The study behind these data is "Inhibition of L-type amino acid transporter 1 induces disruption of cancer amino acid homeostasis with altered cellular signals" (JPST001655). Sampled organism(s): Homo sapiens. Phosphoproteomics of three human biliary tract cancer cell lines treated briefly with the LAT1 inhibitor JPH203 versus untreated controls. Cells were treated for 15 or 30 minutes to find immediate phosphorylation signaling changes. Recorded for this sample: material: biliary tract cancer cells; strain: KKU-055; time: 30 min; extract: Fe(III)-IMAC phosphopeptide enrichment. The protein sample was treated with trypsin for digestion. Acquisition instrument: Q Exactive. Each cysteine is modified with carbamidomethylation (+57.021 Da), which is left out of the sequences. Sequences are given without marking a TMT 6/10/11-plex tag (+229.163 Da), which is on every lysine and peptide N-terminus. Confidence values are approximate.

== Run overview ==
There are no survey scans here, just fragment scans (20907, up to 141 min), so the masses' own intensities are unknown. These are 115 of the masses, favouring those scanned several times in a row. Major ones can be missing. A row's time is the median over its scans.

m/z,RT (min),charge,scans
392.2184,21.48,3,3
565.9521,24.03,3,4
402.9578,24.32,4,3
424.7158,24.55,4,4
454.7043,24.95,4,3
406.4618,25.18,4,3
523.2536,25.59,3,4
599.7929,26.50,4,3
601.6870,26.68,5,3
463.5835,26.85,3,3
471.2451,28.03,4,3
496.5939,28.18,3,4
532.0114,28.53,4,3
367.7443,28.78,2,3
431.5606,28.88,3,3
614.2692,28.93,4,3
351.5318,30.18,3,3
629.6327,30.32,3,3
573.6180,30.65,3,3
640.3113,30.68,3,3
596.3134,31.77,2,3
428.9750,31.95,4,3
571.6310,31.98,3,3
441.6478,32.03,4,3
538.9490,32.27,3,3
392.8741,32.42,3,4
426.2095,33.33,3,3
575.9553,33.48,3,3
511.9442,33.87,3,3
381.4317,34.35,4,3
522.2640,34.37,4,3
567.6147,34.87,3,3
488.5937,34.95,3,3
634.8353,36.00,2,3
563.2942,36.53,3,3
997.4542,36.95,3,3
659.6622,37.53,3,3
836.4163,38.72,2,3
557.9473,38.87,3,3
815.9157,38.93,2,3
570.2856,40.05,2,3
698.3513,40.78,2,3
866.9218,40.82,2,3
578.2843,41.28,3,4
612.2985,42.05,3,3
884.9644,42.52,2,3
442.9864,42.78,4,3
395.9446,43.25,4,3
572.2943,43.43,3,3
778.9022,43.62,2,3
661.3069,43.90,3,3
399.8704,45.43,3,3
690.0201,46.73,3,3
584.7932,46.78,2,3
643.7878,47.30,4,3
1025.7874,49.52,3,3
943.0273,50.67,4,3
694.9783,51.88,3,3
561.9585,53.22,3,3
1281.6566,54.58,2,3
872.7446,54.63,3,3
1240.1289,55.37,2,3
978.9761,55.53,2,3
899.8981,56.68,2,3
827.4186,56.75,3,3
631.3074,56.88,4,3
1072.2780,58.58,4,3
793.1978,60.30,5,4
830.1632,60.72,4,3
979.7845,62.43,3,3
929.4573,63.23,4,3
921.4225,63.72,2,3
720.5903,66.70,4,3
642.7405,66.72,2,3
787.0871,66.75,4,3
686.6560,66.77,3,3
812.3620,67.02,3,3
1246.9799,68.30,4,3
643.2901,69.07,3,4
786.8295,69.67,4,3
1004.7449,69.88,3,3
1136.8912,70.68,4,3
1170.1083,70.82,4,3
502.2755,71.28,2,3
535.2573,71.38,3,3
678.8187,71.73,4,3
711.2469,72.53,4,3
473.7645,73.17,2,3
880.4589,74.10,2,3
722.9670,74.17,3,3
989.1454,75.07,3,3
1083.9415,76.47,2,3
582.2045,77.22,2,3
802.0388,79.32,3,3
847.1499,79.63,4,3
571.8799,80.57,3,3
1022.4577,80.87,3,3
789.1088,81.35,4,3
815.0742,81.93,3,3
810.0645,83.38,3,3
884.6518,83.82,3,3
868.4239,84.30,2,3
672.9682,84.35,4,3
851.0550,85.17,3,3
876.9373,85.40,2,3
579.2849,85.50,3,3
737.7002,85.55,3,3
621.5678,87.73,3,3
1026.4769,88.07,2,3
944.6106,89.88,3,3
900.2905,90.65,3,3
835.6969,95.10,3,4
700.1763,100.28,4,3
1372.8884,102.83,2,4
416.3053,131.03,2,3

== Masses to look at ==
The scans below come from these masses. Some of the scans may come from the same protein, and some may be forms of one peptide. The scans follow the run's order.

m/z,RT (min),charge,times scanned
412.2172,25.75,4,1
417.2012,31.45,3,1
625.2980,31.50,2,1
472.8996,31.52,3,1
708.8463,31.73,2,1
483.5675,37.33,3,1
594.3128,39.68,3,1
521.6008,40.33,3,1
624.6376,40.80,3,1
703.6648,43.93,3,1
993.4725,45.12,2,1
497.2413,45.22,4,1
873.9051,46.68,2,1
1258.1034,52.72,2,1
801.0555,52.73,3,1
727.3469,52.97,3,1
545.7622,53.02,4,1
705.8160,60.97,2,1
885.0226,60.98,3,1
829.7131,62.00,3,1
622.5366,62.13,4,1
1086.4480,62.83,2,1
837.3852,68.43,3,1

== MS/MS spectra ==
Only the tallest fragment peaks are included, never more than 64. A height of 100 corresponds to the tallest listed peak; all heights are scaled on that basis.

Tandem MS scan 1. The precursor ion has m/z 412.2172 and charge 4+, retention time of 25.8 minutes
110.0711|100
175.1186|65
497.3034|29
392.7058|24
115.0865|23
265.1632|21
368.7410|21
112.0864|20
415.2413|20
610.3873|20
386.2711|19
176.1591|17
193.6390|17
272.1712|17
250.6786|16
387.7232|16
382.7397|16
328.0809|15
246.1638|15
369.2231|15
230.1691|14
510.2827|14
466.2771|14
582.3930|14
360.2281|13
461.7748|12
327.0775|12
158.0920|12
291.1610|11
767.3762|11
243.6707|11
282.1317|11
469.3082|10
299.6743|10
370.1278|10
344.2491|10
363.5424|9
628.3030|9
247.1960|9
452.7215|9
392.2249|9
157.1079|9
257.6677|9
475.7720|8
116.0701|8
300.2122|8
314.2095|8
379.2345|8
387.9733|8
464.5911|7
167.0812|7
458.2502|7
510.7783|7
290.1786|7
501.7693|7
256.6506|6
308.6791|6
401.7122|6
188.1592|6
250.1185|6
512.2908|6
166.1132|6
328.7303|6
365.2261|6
Peak labels: 175.1186 y1; 166.1132 y2^2; 265.1632 y4^2; 386.2711 b1; 193.6390 b1^2; 257.6677 b2^2; 314.2095 b3^2; 382.7397 b4^2; 475.7720 b6^2; 157.1079 y1-18; 158.0920 y1-17; 415.2413 y3-17; 512.2908 y4-17; 256.6506 y4-17^2; 299.6743 y5-98^2; 392.7058 y7-98^2; 497.3034 b2-17; 610.3873 b3-17; 510.2827 b7-98^2; 387.7232 p-98^4; 110.0711 imm H; 112.0864 imm R-17; 230.1691 intact tag; 387.9733 p-98^4 isotope
Best hit: RQLHGES[Phospho]PTRR (prob. 99%)

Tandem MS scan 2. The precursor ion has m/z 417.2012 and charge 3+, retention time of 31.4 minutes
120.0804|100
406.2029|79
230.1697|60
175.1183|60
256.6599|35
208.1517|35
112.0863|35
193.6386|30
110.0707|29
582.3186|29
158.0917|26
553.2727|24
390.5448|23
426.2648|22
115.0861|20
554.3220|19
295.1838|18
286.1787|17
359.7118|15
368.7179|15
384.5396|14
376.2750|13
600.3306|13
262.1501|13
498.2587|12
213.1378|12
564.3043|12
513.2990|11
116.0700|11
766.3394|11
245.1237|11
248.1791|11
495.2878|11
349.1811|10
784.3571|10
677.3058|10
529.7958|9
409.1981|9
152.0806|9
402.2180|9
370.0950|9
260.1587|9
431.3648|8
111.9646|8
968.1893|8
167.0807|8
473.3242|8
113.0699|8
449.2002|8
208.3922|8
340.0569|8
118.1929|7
Peak labels: 175.1183 y1; 262.1501 y2; 349.1811 y3; 406.2029 y4; 553.2727 y5; 193.6386 b1^2; 158.0917 y1-17; 245.1237 y2-17; 766.3394 y8-98; 426.2648 b2-17; 256.6599 b3-98^2; 402.2180 b6-98^2; 384.5396 p-98^3; 112.0863 imm R-17; 120.0804 imm F; 230.1697 intact tag
Best hit: RGS[Phospho]SFGSSR (prob. 80%) or RGSS[Phospho]FGSSR (prob. 15%)
Same sequence; the site is what is uncertain.

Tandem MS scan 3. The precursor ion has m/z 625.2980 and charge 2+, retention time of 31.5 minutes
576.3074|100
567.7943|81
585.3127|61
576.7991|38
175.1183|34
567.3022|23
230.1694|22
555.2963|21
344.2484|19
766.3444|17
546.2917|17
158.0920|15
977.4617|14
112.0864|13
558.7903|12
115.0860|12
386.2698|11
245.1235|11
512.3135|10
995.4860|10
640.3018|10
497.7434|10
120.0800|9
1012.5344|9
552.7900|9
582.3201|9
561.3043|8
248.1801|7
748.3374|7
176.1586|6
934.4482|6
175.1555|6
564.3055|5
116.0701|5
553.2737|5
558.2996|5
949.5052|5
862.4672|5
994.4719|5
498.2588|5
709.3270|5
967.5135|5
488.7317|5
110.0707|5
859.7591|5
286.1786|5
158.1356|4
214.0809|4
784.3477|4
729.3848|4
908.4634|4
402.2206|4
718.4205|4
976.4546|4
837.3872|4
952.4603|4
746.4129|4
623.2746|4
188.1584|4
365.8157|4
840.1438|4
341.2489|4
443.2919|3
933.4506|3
Peak labels: 175.1183 y1; 553.2737 y5; 640.3018 y6; 386.2698 b1; 443.2919 b2; 158.0920 y1-17; 245.1235 y2-17; 623.2746 y6-17; 709.3270 y7-98; 766.3444 y8-98; 512.3135 b3-98; 746.4129 b5-98; 402.2206 b6-98^2; 576.3074 p-98^2; 112.0864 imm R-17; 120.0800 imm F; 230.1694 intact tag
Best hit: RGS[Phospho]SFGSSR (prob. 98%)

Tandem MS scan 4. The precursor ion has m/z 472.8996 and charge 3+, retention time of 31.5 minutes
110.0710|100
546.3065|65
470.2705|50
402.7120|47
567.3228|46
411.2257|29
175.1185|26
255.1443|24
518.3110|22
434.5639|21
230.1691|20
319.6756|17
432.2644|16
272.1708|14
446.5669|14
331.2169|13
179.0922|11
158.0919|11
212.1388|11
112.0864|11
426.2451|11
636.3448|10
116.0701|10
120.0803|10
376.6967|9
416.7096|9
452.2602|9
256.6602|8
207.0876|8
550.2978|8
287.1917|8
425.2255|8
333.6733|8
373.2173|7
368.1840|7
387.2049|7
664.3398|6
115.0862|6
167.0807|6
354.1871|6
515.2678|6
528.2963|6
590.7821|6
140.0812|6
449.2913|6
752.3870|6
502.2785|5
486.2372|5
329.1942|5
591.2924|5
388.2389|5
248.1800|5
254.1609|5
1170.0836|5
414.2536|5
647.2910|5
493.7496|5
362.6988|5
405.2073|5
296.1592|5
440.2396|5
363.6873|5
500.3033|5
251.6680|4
Peak labels: 175.1185 y1; 272.1708 y2; 373.2173 y3; 470.2705 y4; 567.3228 y5; 331.2169 b1; 432.2644 b2; 546.3065 b3; 158.0919 y1-17; 254.1609 y2-18; 255.1443 y2-17; 452.2602 y4-18; 550.2978 y5-17; 636.3448 y6-98; 387.2049 y7-98^2; 414.2536 b2-18; 528.2963 b3-18; 333.6733 b4-17^2; 752.3870 b5-98; 376.6967 b5-98^2; 425.2255 b6-98^2; 518.3110 a3; 440.2396 p-98^3; 296.1592 int(PPT); 110.0710 imm H; 112.0864 imm R-17; 230.1691 intact tag
Best hit: TTNHS[Phospho]PPTPR (prob. 99%)

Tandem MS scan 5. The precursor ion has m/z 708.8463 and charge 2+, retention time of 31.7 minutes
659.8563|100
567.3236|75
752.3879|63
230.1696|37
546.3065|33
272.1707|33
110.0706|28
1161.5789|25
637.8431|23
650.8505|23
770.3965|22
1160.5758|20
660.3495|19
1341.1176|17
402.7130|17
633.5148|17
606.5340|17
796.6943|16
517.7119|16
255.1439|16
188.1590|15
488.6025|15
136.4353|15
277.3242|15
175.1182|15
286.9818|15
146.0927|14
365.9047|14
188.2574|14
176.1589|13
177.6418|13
The same neutral mass as scan 4, in a different charge state and at about the same time. The peaks in common include that scan's b3, y1, y2 and y5.
Peak labels: 175.1182 y1; 272.1707 y2; 567.3236 y5; 546.3065 b3; 255.1439 y2-17; 752.3879 b5-98; 659.8563 p-98^2; 110.0706 imm H; 230.1696 intact tag
Best hit: TTNHS[Phospho]PPTPR (prob. 85%) or none of these (prob. 15%)

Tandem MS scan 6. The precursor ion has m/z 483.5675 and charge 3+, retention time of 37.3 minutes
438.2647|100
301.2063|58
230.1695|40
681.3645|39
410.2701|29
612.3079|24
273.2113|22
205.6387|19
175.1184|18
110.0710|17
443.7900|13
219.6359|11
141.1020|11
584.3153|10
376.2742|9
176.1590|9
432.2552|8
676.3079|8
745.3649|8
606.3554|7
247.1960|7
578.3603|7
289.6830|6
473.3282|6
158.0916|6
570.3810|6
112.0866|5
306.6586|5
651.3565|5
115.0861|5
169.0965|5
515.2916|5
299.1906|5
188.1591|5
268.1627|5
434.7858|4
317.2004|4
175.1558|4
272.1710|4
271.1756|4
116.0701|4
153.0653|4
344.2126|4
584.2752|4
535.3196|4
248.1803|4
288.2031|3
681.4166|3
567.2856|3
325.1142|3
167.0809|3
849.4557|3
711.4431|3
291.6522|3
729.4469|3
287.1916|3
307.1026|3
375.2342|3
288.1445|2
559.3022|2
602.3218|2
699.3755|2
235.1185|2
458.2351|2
Peak labels: 175.1184 y1; 288.2031 y2; 375.2342 y3; 432.2552 y4; 301.2063 b1; 438.2647 b2; 219.6359 b2^2; 535.3196 b3; 268.1627 b3^2; 606.3554 b4; 158.0916 y1-17; 271.1756 y2-17; 515.2916 y5-64; 745.3649 y7-98; 273.2113 a1; 410.2701 a2; 578.3603 a4; 141.1020 int(PA-28); 169.0965 int(PA); 235.1185 int(HP); 110.0710 imm H; 112.0866 imm R-17; 230.1695 intact tag
Best hit: AHPAPS[Phospho]M[Oxidation]GSLR (prob. 99%)

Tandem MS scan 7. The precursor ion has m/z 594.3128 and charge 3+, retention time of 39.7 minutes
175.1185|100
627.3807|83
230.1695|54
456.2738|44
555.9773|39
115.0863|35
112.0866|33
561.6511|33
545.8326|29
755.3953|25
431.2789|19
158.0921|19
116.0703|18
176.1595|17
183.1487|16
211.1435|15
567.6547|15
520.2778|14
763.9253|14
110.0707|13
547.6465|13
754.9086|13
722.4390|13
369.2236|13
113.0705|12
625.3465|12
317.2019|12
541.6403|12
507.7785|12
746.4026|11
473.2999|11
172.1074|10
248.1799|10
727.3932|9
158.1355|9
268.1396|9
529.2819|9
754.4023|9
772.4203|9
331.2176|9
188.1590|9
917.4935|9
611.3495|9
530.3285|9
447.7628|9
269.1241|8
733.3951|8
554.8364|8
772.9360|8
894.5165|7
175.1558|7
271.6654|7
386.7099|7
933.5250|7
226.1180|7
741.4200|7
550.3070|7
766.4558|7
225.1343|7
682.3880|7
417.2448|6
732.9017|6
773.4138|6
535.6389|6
Peak labels: 175.1185 y1; 417.2448 y3; 530.3285 y4; 627.3807 y5; 456.2738 y7^2; 317.2019 b1; 473.2999 b2; 158.0921 y1-17; 766.4558 y6-17; 894.5165 y7-17; 447.7628 y7-17^2; 271.6654 b3-98^2; 772.4203 b5-98; 386.7099 b5-98^2; 561.6511 p-98^3; 112.0866 imm R-17; 230.1695 intact tag
Best hit: SRS[Phospho]TEQRPLLER (prob. 90%) or SRST[Phospho]EQRPLLER (prob. 5%)
Same sequence; the site is what is uncertain.

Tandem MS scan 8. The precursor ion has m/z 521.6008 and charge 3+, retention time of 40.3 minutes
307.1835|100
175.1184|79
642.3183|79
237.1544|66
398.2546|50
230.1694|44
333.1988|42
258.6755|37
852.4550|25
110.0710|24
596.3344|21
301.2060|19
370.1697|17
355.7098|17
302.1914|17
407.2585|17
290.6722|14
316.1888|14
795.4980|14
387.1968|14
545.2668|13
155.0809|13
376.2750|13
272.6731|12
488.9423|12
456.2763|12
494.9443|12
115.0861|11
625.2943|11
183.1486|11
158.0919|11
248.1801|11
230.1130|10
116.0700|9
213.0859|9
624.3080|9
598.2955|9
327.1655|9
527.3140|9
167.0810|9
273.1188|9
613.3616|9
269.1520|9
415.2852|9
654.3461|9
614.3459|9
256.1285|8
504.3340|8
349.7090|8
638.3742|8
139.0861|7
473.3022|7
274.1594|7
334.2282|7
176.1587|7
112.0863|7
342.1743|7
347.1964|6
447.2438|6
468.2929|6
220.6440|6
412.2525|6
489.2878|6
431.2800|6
Peak labels: 175.1184 y1; 387.1968 y3; 545.2668 y5; 642.3183 y6; 852.4550 y8; 473.3022 b2; 237.1544 b2^2; 272.6731 b3^2; 158.0919 y1-17; 273.1188 y2-17; 370.1697 y3-17; 624.3080 y6-18; 625.2943 y6-17; 456.2763 b2-17; 527.3140 b3-17; 613.3616 b4-98; 307.1835 b4-98^2; 355.7098 b5-98^2; 412.2525 b6-98^2; 489.2878 b8-98^2; 488.9423 p-98^3; 155.0809 int(PG); 213.0859 int(PD); 256.1285 int(PGT); 112.0863 imm R-17; 230.1694 intact tag
Best hit: SRAS[Phospho]PIPGTPDR (prob. 99%)

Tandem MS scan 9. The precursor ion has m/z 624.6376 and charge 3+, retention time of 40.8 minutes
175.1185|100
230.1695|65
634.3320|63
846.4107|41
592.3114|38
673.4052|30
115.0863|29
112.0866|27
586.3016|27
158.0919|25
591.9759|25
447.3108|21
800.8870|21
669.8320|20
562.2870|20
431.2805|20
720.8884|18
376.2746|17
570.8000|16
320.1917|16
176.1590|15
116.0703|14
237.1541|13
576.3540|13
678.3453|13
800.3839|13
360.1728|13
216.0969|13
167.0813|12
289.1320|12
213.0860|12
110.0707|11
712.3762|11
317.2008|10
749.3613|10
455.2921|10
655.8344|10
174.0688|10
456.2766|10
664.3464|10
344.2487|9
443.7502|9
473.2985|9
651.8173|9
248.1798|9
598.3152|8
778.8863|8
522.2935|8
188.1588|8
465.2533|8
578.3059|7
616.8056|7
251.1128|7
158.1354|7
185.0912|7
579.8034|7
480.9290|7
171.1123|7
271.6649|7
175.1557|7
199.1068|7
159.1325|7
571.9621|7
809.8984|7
Peak labels: 175.1185 y1; 634.3320 y5; 749.3613 y6; 846.4107 y7; 616.8056 y10^2; 317.2008 b1; 473.2985 b2; 237.1541 b2^2; 158.0919 y1-17; 289.1320 y2-17; 455.2921 b2-18; 456.2766 b2-17; 271.6649 b3-98^2; 570.8000 b8-98^2; 678.3453 b10-98^2; 591.9759 p-98^3; 112.0866 imm R-17; 230.1695 intact tag; 592.3114 p-98^3 isotope
Best hit: SRS[Phospho]TERPDTNLMR (prob. 95%)

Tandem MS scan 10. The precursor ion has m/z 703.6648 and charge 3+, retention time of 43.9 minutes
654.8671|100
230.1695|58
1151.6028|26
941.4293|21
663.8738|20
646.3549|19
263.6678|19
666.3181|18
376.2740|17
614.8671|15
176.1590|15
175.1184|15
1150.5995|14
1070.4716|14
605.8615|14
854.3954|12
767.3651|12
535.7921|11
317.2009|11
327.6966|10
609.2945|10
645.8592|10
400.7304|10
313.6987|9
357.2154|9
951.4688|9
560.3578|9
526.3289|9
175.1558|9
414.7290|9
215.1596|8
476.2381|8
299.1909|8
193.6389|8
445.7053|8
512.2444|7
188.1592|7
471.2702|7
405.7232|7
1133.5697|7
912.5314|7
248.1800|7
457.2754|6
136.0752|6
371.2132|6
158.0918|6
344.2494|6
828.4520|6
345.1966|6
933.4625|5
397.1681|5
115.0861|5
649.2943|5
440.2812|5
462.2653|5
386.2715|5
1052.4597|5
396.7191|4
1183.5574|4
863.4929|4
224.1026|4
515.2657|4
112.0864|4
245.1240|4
Peak labels: 175.1184 y1; 512.2444 y4; 609.2945 y5; 666.3181 y6; 767.3651 y7; 854.3954 y8; 941.4293 y9; 1070.4716 y10; 1183.5574 y11; 386.2715 b1; 193.6389 b1^2; 158.0918 y1-17; 245.1240 y2-17; 649.2943 y6-17; 1052.4597 y10-18; 440.2812 b2-17; 526.3289 b3-98; 263.6678 b3-98^2; 327.6966 b4-98^2; 371.2132 b5-98^2; 828.4520 b6-98; 414.7290 b6-98^2; 471.2702 b7-98^2; 535.7921 b8-98^2; 112.0864 imm R-17; 136.0752 imm Y; 230.1695 intact tag
Best hit: RAS[Phospho]QSSLESSTGPSYSR (prob. 99%)

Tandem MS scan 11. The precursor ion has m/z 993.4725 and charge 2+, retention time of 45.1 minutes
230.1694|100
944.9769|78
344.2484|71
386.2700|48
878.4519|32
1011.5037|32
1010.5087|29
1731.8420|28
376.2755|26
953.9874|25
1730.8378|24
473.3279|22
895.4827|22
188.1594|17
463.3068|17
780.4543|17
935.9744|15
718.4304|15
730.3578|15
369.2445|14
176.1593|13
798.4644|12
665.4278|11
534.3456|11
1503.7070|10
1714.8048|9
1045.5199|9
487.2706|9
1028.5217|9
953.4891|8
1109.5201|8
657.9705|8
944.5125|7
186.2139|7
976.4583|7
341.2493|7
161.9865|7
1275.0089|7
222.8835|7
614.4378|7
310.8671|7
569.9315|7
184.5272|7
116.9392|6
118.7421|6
Peak labels: 376.2755 y1; 463.3068 y2; 534.3456 y3; 718.4304 y5; 878.4519 y6; 386.2700 b1; 976.4583 y7-17; 665.4278 b4-98; 780.4543 b5-98; 895.4827 b6-98; 1010.5087 b7-98; 230.1694 intact tag; 1011.5037 b7-98 isotope
Best hit: RPIS[Phospho]DDDCPSASK (prob. 99%)

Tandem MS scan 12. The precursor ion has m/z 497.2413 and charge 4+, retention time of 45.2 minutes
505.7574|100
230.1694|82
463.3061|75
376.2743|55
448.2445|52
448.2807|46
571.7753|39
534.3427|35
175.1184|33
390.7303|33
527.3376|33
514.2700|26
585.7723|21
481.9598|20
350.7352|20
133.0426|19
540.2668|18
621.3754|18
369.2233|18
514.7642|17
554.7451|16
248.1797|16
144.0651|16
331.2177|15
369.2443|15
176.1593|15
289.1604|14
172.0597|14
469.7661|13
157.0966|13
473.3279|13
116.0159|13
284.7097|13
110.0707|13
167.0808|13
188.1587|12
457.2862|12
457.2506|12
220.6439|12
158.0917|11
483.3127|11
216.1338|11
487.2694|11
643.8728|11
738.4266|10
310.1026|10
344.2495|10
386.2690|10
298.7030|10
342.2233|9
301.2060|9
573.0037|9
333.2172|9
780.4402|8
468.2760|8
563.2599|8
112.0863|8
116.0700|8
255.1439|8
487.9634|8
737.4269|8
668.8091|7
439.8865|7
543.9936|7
Same neutral mass as scan 11, at another charge and at about the same time. The peaks in common include scan 11's b1, y1, y2 and y3.
Peak labels: 376.2743 y1; 463.3061 y2; 534.3427 y3; 621.3754 y4; 386.2690 b1; 298.7030 b3^2; 554.7451 b7^2; 333.2172 b4-98^2; 390.7303 b5-98^2; 448.2445 b6-98^2; 505.7574 b7-98^2; 585.7723 b8-98^2; 112.0863 imm R-17; 133.0426 imm C(cam); 230.1694 intact tag
Best hit: RPIS[Phospho]DDDCPSASK (prob. 99%)

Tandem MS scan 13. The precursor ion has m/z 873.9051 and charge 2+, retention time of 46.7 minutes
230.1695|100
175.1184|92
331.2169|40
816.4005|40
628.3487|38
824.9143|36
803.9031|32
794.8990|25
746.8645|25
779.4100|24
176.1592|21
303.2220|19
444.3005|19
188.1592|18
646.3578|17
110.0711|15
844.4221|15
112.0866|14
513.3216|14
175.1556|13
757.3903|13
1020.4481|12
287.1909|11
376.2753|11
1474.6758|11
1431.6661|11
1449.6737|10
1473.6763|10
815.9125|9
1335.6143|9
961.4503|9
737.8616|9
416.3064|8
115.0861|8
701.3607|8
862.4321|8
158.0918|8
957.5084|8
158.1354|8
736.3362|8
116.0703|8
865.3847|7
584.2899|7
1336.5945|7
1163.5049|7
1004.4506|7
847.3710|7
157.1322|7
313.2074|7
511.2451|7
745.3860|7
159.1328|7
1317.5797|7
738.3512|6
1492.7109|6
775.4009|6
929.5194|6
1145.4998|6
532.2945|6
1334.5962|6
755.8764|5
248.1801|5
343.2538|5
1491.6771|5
Peak labels: 175.1184 y1; 331.2169 b1; 444.3005 b2; 646.3578 b4; 775.4009 b5; 862.4321 b6; 158.0918 y1-17; 313.2074 y2-18; 513.3216 b3-18; 628.3487 b4-18; 757.3903 b5-18; 844.4221 b6-18; 957.5084 b7-18; 737.8616 b11-98^2; 303.2220 a1; 416.3064 a2; 824.9143 p-98^2; 865.3847 p-17^2; 112.0866 imm R-17; 230.1695 intact tag
Best hit: TLSDESICS[Phospho]NRR (prob. 75%) or TLSDES[Phospho]ICSNRR (prob. 15%) or TLS[Phospho]DESICSNRR (prob. 5%)
Same sequence; the site is what is uncertain.

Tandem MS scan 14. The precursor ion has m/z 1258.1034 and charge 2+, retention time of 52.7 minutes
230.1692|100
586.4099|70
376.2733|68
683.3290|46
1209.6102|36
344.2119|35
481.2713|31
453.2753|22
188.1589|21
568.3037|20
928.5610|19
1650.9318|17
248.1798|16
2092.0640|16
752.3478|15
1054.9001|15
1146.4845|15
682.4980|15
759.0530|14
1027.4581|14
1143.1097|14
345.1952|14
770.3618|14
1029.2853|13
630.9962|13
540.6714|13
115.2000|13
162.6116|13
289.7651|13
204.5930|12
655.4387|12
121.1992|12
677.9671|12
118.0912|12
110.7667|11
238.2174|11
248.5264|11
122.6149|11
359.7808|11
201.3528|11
Peak labels: 376.2733 y1; 586.4099 y3; 344.2119 b1; 481.2713 b2; 568.3037 b3; 683.3290 b4; 770.3618 b5; 655.4387 y4-98; 928.5610 y7-98; 752.3478 b5-18; 1027.4581 b8-18; 453.2753 a2; 230.1692 intact tag
Best hit: NHSDSSTSESEVSSVS[Phospho]PLK (prob. 95%)

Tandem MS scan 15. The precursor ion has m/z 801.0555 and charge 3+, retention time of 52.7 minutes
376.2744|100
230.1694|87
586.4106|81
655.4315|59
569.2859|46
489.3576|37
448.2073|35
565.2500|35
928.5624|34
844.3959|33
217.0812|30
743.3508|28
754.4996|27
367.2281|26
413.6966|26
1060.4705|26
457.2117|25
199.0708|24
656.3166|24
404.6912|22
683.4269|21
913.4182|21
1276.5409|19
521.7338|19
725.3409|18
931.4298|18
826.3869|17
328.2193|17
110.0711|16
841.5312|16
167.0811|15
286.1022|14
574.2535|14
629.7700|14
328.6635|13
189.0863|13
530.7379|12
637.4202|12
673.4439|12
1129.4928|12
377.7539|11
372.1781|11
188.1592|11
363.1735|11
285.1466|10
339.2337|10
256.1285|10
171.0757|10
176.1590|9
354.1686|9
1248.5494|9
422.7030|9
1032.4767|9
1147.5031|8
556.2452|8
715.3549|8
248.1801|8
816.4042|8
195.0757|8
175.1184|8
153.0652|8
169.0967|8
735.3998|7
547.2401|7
Compared with scan 14, the neutral mass is about 114.05 Da lighter. The peaks in common include that scan's y1 and y3. Moved by the same mass: that scan's b2 to 367.2281 (b1 here), b4 to 569.2859 (b3 here), b5 to 656.3166 (b4 here).
Peak labels: 376.2744 y1; 489.3576 y2; 586.4106 y3; 367.2281 b1; 569.2859 b3; 285.1466 b3^2; 656.3166 b4; 328.6635 b4^2; 743.3508 b5; 372.1781 b5^2; 844.3959 b6; 422.7030 b6^2; 931.4298 b7; 1060.4705 b8; 530.7379 b8^2; 1147.5031 b9; 574.2535 b9^2; 1276.5409 b10; 655.4315 y4-98; 735.3998 y4-18; 328.2193 y4-98^2; 754.4996 y5-98; 377.7539 y5-98^2; 841.5312 y6-98; 928.5624 y7-98; 725.3409 b5-18; 363.1735 b5-18^2; 826.3869 b6-18; 413.6966 b6-18^2; 913.4182 b7-18; 457.2117 b7-18^2; 521.7338 b8-18^2; 1129.4928 b9-18; 565.2500 b9-18^2; 629.7700 b10-18^2; 339.2337 a1; 715.3549 a5; 816.4042 a6; 1032.4767 a8; 1248.5494 a10; 171.0757 int(ST-18); 189.0863 int(ST); 199.0708 int(SE-18); 217.0812 int(SE); 110.0711 imm H; 230.1694 intact tag
Best hit: HSDSSTSESEVSSVS[Phospho]PLK (prob. 99%)

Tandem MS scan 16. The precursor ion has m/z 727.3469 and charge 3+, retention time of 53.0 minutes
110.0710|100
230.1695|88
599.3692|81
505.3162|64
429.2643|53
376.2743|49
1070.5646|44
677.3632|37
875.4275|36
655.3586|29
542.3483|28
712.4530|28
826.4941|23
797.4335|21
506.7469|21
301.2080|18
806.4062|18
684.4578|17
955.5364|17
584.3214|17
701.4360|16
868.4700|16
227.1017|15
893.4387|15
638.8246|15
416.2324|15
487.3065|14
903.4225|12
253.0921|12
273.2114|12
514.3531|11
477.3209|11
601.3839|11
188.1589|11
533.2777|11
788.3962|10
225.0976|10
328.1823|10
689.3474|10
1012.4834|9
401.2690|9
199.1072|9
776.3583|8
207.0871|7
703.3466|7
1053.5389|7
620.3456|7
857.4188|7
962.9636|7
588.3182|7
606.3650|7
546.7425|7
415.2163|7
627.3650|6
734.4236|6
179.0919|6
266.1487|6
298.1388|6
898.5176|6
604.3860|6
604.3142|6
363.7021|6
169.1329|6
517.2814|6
Peak labels: 376.2743 y1; 505.3162 y2; 620.3456 y3; 677.3632 y4; 806.4062 y5; 301.2080 b1; 429.2643 b2; 542.3483 b3; 599.3692 b4; 712.4530 b5; 826.4941 b6; 955.5364 b7; 1070.5646 b8; 604.3142 b9^2; 487.3065 y2-18; 788.3962 y5-18; 875.4275 y6-98; 1012.4834 y7-98; 506.7469 y7-98^2; 1053.5389 b8-17; 638.8246 b10-98^2; 703.3466 b11-98^2; 273.2114 a1; 401.2690 a2; 514.3531 a3; 684.4578 a5; 225.0976 int(DH-28); 253.0921 int(DH); 110.0710 imm H; 230.1695 intact tag
Best hit: AQLGINEDHS[Phospho]EGDEK (prob. 99%)

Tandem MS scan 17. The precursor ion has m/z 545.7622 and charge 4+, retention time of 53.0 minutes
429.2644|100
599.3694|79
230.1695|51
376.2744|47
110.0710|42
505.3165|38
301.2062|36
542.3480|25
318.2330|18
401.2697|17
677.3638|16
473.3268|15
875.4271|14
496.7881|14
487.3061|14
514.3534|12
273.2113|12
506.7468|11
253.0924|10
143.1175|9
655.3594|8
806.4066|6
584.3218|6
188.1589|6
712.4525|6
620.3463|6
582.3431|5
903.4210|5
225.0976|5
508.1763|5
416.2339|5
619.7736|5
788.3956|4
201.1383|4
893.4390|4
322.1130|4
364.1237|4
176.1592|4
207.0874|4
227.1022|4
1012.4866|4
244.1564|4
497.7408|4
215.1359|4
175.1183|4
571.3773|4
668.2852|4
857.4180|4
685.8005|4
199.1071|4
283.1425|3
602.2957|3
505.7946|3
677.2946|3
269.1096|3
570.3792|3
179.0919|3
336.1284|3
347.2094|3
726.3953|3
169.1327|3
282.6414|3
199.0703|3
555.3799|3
The same neutral mass as scan 16, at another charge and at about the same time. The peaks in common include that scan's b3, b4, b5, y1, y2, y3, y4 and y5.
Peak labels: 376.2744 y1; 505.3165 y2; 620.3463 y3; 677.3638 y4; 806.4066 y5; 301.2062 b1; 429.2644 b2; 542.3480 b3; 599.3694 b4; 712.4525 b5; 487.3061 y2-18; 244.1564 y2-18^2; 788.3956 y5-18; 875.4271 y6-98; 1012.4866 y7-98; 506.7468 y7-98^2; 685.8005 y10-98^2; 582.3431 b4-17; 273.2113 a1; 401.2697 a2; 514.3534 a3; 571.3773 a4; 225.0976 int(DH-28); 253.0924 int(DH); 110.0710 imm H; 230.1695 intact tag
Best hit: AQLGINEDHS[Phospho]EGDEK (prob. 99%)

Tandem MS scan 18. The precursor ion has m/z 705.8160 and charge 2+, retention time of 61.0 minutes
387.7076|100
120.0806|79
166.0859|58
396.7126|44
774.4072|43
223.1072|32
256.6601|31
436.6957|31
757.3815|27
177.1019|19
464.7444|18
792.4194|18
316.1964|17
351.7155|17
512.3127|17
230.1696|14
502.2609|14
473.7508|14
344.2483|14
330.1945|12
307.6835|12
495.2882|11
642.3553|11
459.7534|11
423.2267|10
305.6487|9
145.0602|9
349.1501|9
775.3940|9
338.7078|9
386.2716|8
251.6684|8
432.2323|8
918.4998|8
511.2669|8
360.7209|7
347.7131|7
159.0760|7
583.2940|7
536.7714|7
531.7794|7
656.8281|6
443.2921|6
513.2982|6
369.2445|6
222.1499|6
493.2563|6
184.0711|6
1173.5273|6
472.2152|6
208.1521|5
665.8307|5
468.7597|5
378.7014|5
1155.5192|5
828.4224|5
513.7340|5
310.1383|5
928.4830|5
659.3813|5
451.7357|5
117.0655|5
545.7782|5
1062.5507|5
Peak labels: 166.0859 y1; 223.1072 y2; 310.1383 y3; 386.2716 b1; 443.2921 b2; 436.6957 b5^2; 472.2152 b6^2; 349.1501 y4-18; 512.3127 b3-98; 659.3813 b4-98; 774.4072 b5-98; 387.7076 b5-98^2; 423.2267 b6-98^2; 473.7508 b7-98^2; 513.7340 b7-18^2; 502.2609 b8-98^2; 545.7782 b9-98^2; 656.8281 p-98^2; 117.0655 int(GS-28); 145.0602 int(GS); 159.0760 int(TG); 120.0806 imm F; 230.1696 intact tag
Best hit: RGS[Phospho]FDATGSGF (prob. 99%)

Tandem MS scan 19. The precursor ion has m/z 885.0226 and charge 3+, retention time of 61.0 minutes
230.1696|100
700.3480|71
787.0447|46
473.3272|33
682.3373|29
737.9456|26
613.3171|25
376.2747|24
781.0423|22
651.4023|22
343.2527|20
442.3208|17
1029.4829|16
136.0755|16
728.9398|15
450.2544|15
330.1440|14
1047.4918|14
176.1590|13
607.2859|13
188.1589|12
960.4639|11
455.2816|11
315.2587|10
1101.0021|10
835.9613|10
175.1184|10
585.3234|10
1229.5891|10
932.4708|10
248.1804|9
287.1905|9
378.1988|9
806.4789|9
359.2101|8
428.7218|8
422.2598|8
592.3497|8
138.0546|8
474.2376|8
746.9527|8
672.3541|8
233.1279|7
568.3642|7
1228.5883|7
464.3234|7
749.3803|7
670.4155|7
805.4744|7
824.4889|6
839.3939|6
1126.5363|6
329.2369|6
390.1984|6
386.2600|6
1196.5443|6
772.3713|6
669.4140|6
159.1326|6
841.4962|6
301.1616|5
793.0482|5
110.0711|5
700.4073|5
Peak labels: 175.1184 y1; 287.1905 b1; 450.2544 b2; 613.3171 b3; 700.3480 b4; 960.4639 b6; 1047.4918 b7; 301.1616 y3-98; 682.3373 b4-18; 1029.4829 b7-18; 422.2598 a2; 585.3234 a3; 672.3541 a4; 932.4708 a6; 136.0755 imm Y; 230.1696 intact tag
Best hit: GYYSPYSVS[Phospho]GSGS[Phospho]TAGSRTGS[Phospho]R (prob. 15%) or GYYSPYSVSGS[Phospho]GS[Phospho]TAGSRTGS[Phospho]R (prob. 15%) or GYYSPYSVS[Phospho]GS[Phospho]GSTAGSRTGS[Phospho]R (prob. 15%) or GYYSPYSVS[Phospho]GSGS[Phospho]TAGS[Phospho]RTGSR (prob. 5%) or none of these (prob. 50%)
Same sequence; the site is what is uncertain.

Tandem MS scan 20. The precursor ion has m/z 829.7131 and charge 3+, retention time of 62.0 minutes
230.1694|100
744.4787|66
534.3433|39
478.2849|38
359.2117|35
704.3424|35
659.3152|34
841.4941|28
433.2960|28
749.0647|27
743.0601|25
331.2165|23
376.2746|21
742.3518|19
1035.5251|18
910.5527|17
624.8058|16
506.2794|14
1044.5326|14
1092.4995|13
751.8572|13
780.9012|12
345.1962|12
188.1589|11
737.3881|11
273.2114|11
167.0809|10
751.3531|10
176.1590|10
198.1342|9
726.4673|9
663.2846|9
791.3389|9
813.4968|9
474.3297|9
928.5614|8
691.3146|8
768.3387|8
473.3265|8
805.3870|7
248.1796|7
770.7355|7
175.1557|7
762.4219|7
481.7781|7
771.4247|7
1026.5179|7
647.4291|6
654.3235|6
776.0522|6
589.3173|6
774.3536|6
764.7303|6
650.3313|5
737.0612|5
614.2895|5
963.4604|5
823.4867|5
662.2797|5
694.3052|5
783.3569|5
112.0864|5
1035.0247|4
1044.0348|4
Peak labels: 376.2746 y1; 433.2960 y2; 534.3433 y3; 647.4291 y4; 744.4787 y5; 359.2117 b1; 506.2794 b2; 768.3387 b4; 726.4673 y5-18; 813.4968 y6-98; 910.5527 y7-98; 589.3173 b3-64; 704.3424 b4-64; 805.3870 b5-64; 963.4604 b7-64; 1092.4995 b8-64; 691.3146 b10-98^2; 331.2165 a1; 478.2849 a2; 112.0864 imm R-17; 230.1694 intact tag
Best hit: EFM[Oxidation]DTTGERS[Phospho]PS[Phospho]PLTGK (prob. 60%) or EFM[Oxidation]DT[Phospho]TGERSPS[Phospho]PLTGK (prob. 20%) or EFM[Oxidation]DTT[Phospho]GERSPS[Phospho]PLTGK (prob. 10%)
Same sequence; the site is what is uncertain.

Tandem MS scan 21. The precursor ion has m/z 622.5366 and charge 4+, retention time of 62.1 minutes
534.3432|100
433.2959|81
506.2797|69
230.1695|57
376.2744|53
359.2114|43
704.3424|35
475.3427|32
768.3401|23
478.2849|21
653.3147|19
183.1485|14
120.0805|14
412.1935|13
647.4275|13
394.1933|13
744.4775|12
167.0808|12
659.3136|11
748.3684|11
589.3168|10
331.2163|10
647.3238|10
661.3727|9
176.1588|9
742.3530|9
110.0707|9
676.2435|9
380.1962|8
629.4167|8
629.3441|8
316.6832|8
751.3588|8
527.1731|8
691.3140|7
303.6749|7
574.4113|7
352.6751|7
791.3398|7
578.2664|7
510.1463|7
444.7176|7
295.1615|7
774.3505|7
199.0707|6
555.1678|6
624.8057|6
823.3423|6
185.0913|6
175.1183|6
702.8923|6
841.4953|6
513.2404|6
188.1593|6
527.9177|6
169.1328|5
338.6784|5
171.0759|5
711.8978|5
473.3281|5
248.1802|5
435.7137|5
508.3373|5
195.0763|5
Peak labels: 376.2744 y1; 433.2959 y2; 534.3432 y3; 647.4275 y4; 744.4775 y5; 359.2114 b1; 506.2797 b2; 653.3147 b3; 768.3401 b4; 629.4167 y4-18; 589.3168 b3-64; 704.3424 b4-64; 691.3140 b10-98^2; 823.3423 b12-98^2; 331.2163 a1; 478.2849 a2; 120.0805 imm F; 230.1695 intact tag
Best hit: EFM[Oxidation]DTTGERS[Phospho]PS[Phospho]PLTGK (prob. 55%) or EFM[Oxidation]DTT[Phospho]GERSPS[Phospho]PLTGK (prob. 20%) or EFM[Oxidation]DT[Phospho]TGERSPS[Phospho]PLTGK (prob. 10%) or EFM[Oxidation]DTT[Phospho]GERS[Phospho]PSPLTGK (prob. 5%)
Same sequence; the site is what is uncertain.

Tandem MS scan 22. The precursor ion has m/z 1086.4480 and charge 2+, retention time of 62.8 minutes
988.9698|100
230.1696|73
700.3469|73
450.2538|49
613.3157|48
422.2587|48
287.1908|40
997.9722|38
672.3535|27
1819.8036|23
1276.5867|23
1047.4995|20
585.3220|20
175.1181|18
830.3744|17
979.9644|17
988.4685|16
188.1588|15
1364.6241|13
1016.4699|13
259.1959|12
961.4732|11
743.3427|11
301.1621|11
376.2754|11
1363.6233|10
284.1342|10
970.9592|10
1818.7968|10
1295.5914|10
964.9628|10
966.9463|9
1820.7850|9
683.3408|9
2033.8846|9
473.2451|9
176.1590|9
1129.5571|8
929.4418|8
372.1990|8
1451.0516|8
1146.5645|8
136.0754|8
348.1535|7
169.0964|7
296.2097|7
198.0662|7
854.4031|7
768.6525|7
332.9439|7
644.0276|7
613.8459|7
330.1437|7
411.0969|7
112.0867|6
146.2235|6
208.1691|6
Peak labels: 175.1181 y1; 287.1908 b1; 450.2538 b2; 613.3157 b3; 700.3469 b4; 1047.4995 b7; 1146.5645 b8; 301.1621 y3-98; 372.1990 y4-98; 473.2451 y5-98; 259.1959 a1; 422.2587 a2; 585.3220 a3; 672.3535 a4; 330.1437 int(YSP-18); 348.1535 int(YSP); 112.0867 imm R-17; 136.0754 imm Y; 230.1696 intact tag
Best hit: GYYSPYSVS[Phospho]GSGSTAGS[Phospho]R (prob. 35%) or GYYSPYSVSGS[Phospho]GSTAGS[Phospho]R (prob. 30%) or GYYSPYSVSGSGS[Phospho]TAGS[Phospho]R (prob. 30%)
Same sequence; the site is what is uncertain.

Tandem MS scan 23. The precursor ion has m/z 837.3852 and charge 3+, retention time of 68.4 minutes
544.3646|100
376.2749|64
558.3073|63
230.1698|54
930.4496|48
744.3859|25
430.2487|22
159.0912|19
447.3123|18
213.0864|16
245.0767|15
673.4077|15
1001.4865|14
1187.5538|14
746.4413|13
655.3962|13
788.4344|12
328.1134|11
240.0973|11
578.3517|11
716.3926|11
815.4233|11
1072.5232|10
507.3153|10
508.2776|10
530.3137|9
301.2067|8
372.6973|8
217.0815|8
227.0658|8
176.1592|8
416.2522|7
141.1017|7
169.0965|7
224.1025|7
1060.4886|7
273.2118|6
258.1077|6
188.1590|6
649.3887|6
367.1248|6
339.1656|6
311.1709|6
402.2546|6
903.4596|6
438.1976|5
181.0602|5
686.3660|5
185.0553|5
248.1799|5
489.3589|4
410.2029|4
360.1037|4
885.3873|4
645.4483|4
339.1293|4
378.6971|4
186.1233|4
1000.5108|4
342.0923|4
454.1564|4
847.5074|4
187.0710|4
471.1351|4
Peak labels: 376.2749 y1; 447.3123 y2; 544.3646 y3; 673.4077 y4; 788.4344 y5; 903.4596 y6; 1000.5108 y7; 301.2067 b1; 430.2487 b2; 558.3073 b3; 744.3859 b4; 815.4233 b5; 930.4496 b6; 1001.4865 b7; 1072.5232 b8; 1187.5538 b9; 655.3962 y4-18; 273.2118 a1; 402.2546 a2; 530.3137 a3; 716.3926 a4; 141.1017 int(PA-28); 169.0965 int(PA); 187.0710 int(AD); 213.0864 int(PD); 217.0815 int(DE-28); 227.0658 int(DE-18); 240.0973 int(EQ-18); 245.0767 int(DE); 258.1077 int(EQ); 328.1134 int(PDD); 342.0923 int(DDE-18); 360.1037 int(DDE); 159.0912 imm W; 230.1698 intact tag
Best hit: AEQWADAADVS[Phospho]GPDDEPAK (prob. 99%)

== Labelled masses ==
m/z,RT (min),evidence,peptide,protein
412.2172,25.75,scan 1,RQLHGES[Phospho]PTRR,RIMS2
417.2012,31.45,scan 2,RGS[Phospho]SFGSSR (site uncertain),SIPA1L2
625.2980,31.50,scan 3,RGS[Phospho]SFGSSR,SIPA1L2
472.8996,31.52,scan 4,TTNHS[Phospho]PPTPR,RIMS2
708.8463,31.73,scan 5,TTNHS[Phospho]PPTPR,RIMS2
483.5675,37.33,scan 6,AHPAPS[Phospho]M[Oxidation]GSLR,SIPA1L2
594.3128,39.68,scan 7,SRS[Phospho]TEQRPLLER (site uncertain),RIMS2
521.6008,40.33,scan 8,SRAS[Phospho]PIPGTPDR,SIPA1L2
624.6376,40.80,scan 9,SRS[Phospho]TERPDTNLMR,RIMS2
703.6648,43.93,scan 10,RAS[Phospho]QSSLESSTGPSYSR,RIMS2
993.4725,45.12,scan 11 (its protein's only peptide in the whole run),RPIS[Phospho]DDDCPSASK,UHRF2 (rests on one peptide)
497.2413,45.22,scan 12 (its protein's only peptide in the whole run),RPIS[Phospho]DDDCPSASK,UHRF2 (rests on one peptide)
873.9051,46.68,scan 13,TLSDESICS[Phospho]NRR (site uncertain),SIPA1L2
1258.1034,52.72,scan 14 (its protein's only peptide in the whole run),NHSDSSTSESEVSSVS[Phospho]PLK,PPP4R2 (rests on one peptide)
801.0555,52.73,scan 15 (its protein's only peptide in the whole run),HSDSSTSESEVSSVS[Phospho]PLK,PPP4R2 (rests on one peptide)
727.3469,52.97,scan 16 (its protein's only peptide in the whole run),AQLGINEDHS[Phospho]EGDEK,SPECC1L (rests on one peptide)
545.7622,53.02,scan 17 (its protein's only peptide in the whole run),AQLGINEDHS[Phospho]EGDEK,SPECC1L (rests on one peptide)
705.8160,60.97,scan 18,RGS[Phospho]FDATGSGF,PLEC
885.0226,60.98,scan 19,GYYSPYSVS[Phospho]GSGS[Phospho]TAGSRTGS[Phospho]R (only a guess),"PLEC, if the peptide is right"
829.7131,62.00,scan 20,EFM[Oxidation]DTTGERS[Phospho]PS[Phospho]PLTGK (site uncertain),SIPA1L2
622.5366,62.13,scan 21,EFM[Oxidation]DTTGERS[Phospho]PS[Phospho]PLTGK (site uncertain),SIPA1L2
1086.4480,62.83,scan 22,GYYSPYSVS[Phospho]GSGSTAGS[Phospho]R (site uncertain),PLEC
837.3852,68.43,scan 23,AEQWADAADVS[Phospho]GPDDEPAK,SIPA1L2

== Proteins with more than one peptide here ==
- Scans 1, 4, 5, 7, 9 and 10: 5 peptides of Regulating synaptic membrane exocytosis protein 2 (RIMS2, Q9UQ26). These scans cover residues 459-468, 950-960, 1090-1101, 1106-1118 and 1394-1410 of its 1411 residues.
- Scans 2, 3, 6, 8, 13, 20, 21 and 23: 6 peptides of Signal-induced proliferation-associated 1-like protein 2 (SIPA1L2, Q9P2F8). These scans cover residues 1078-1089, 1294-1312, 1486-1505, 1533-1543 and 1641-1657 of its 1722 residues.
- Scans 14 and 15: 2 peptides of Serine/threonine-protein phosphatase 4 regulatory subunit 2 (PPP4R2, Q9NY27). These scans cover residues 211-229 of its 417 residues.
- Scans 18 and 22: 2 peptides of Plectin (PLEC, Q15149). These scans cover residues 4610-4627 and 4640-4650 of its 4684 residues. Scan 19 may belong here too.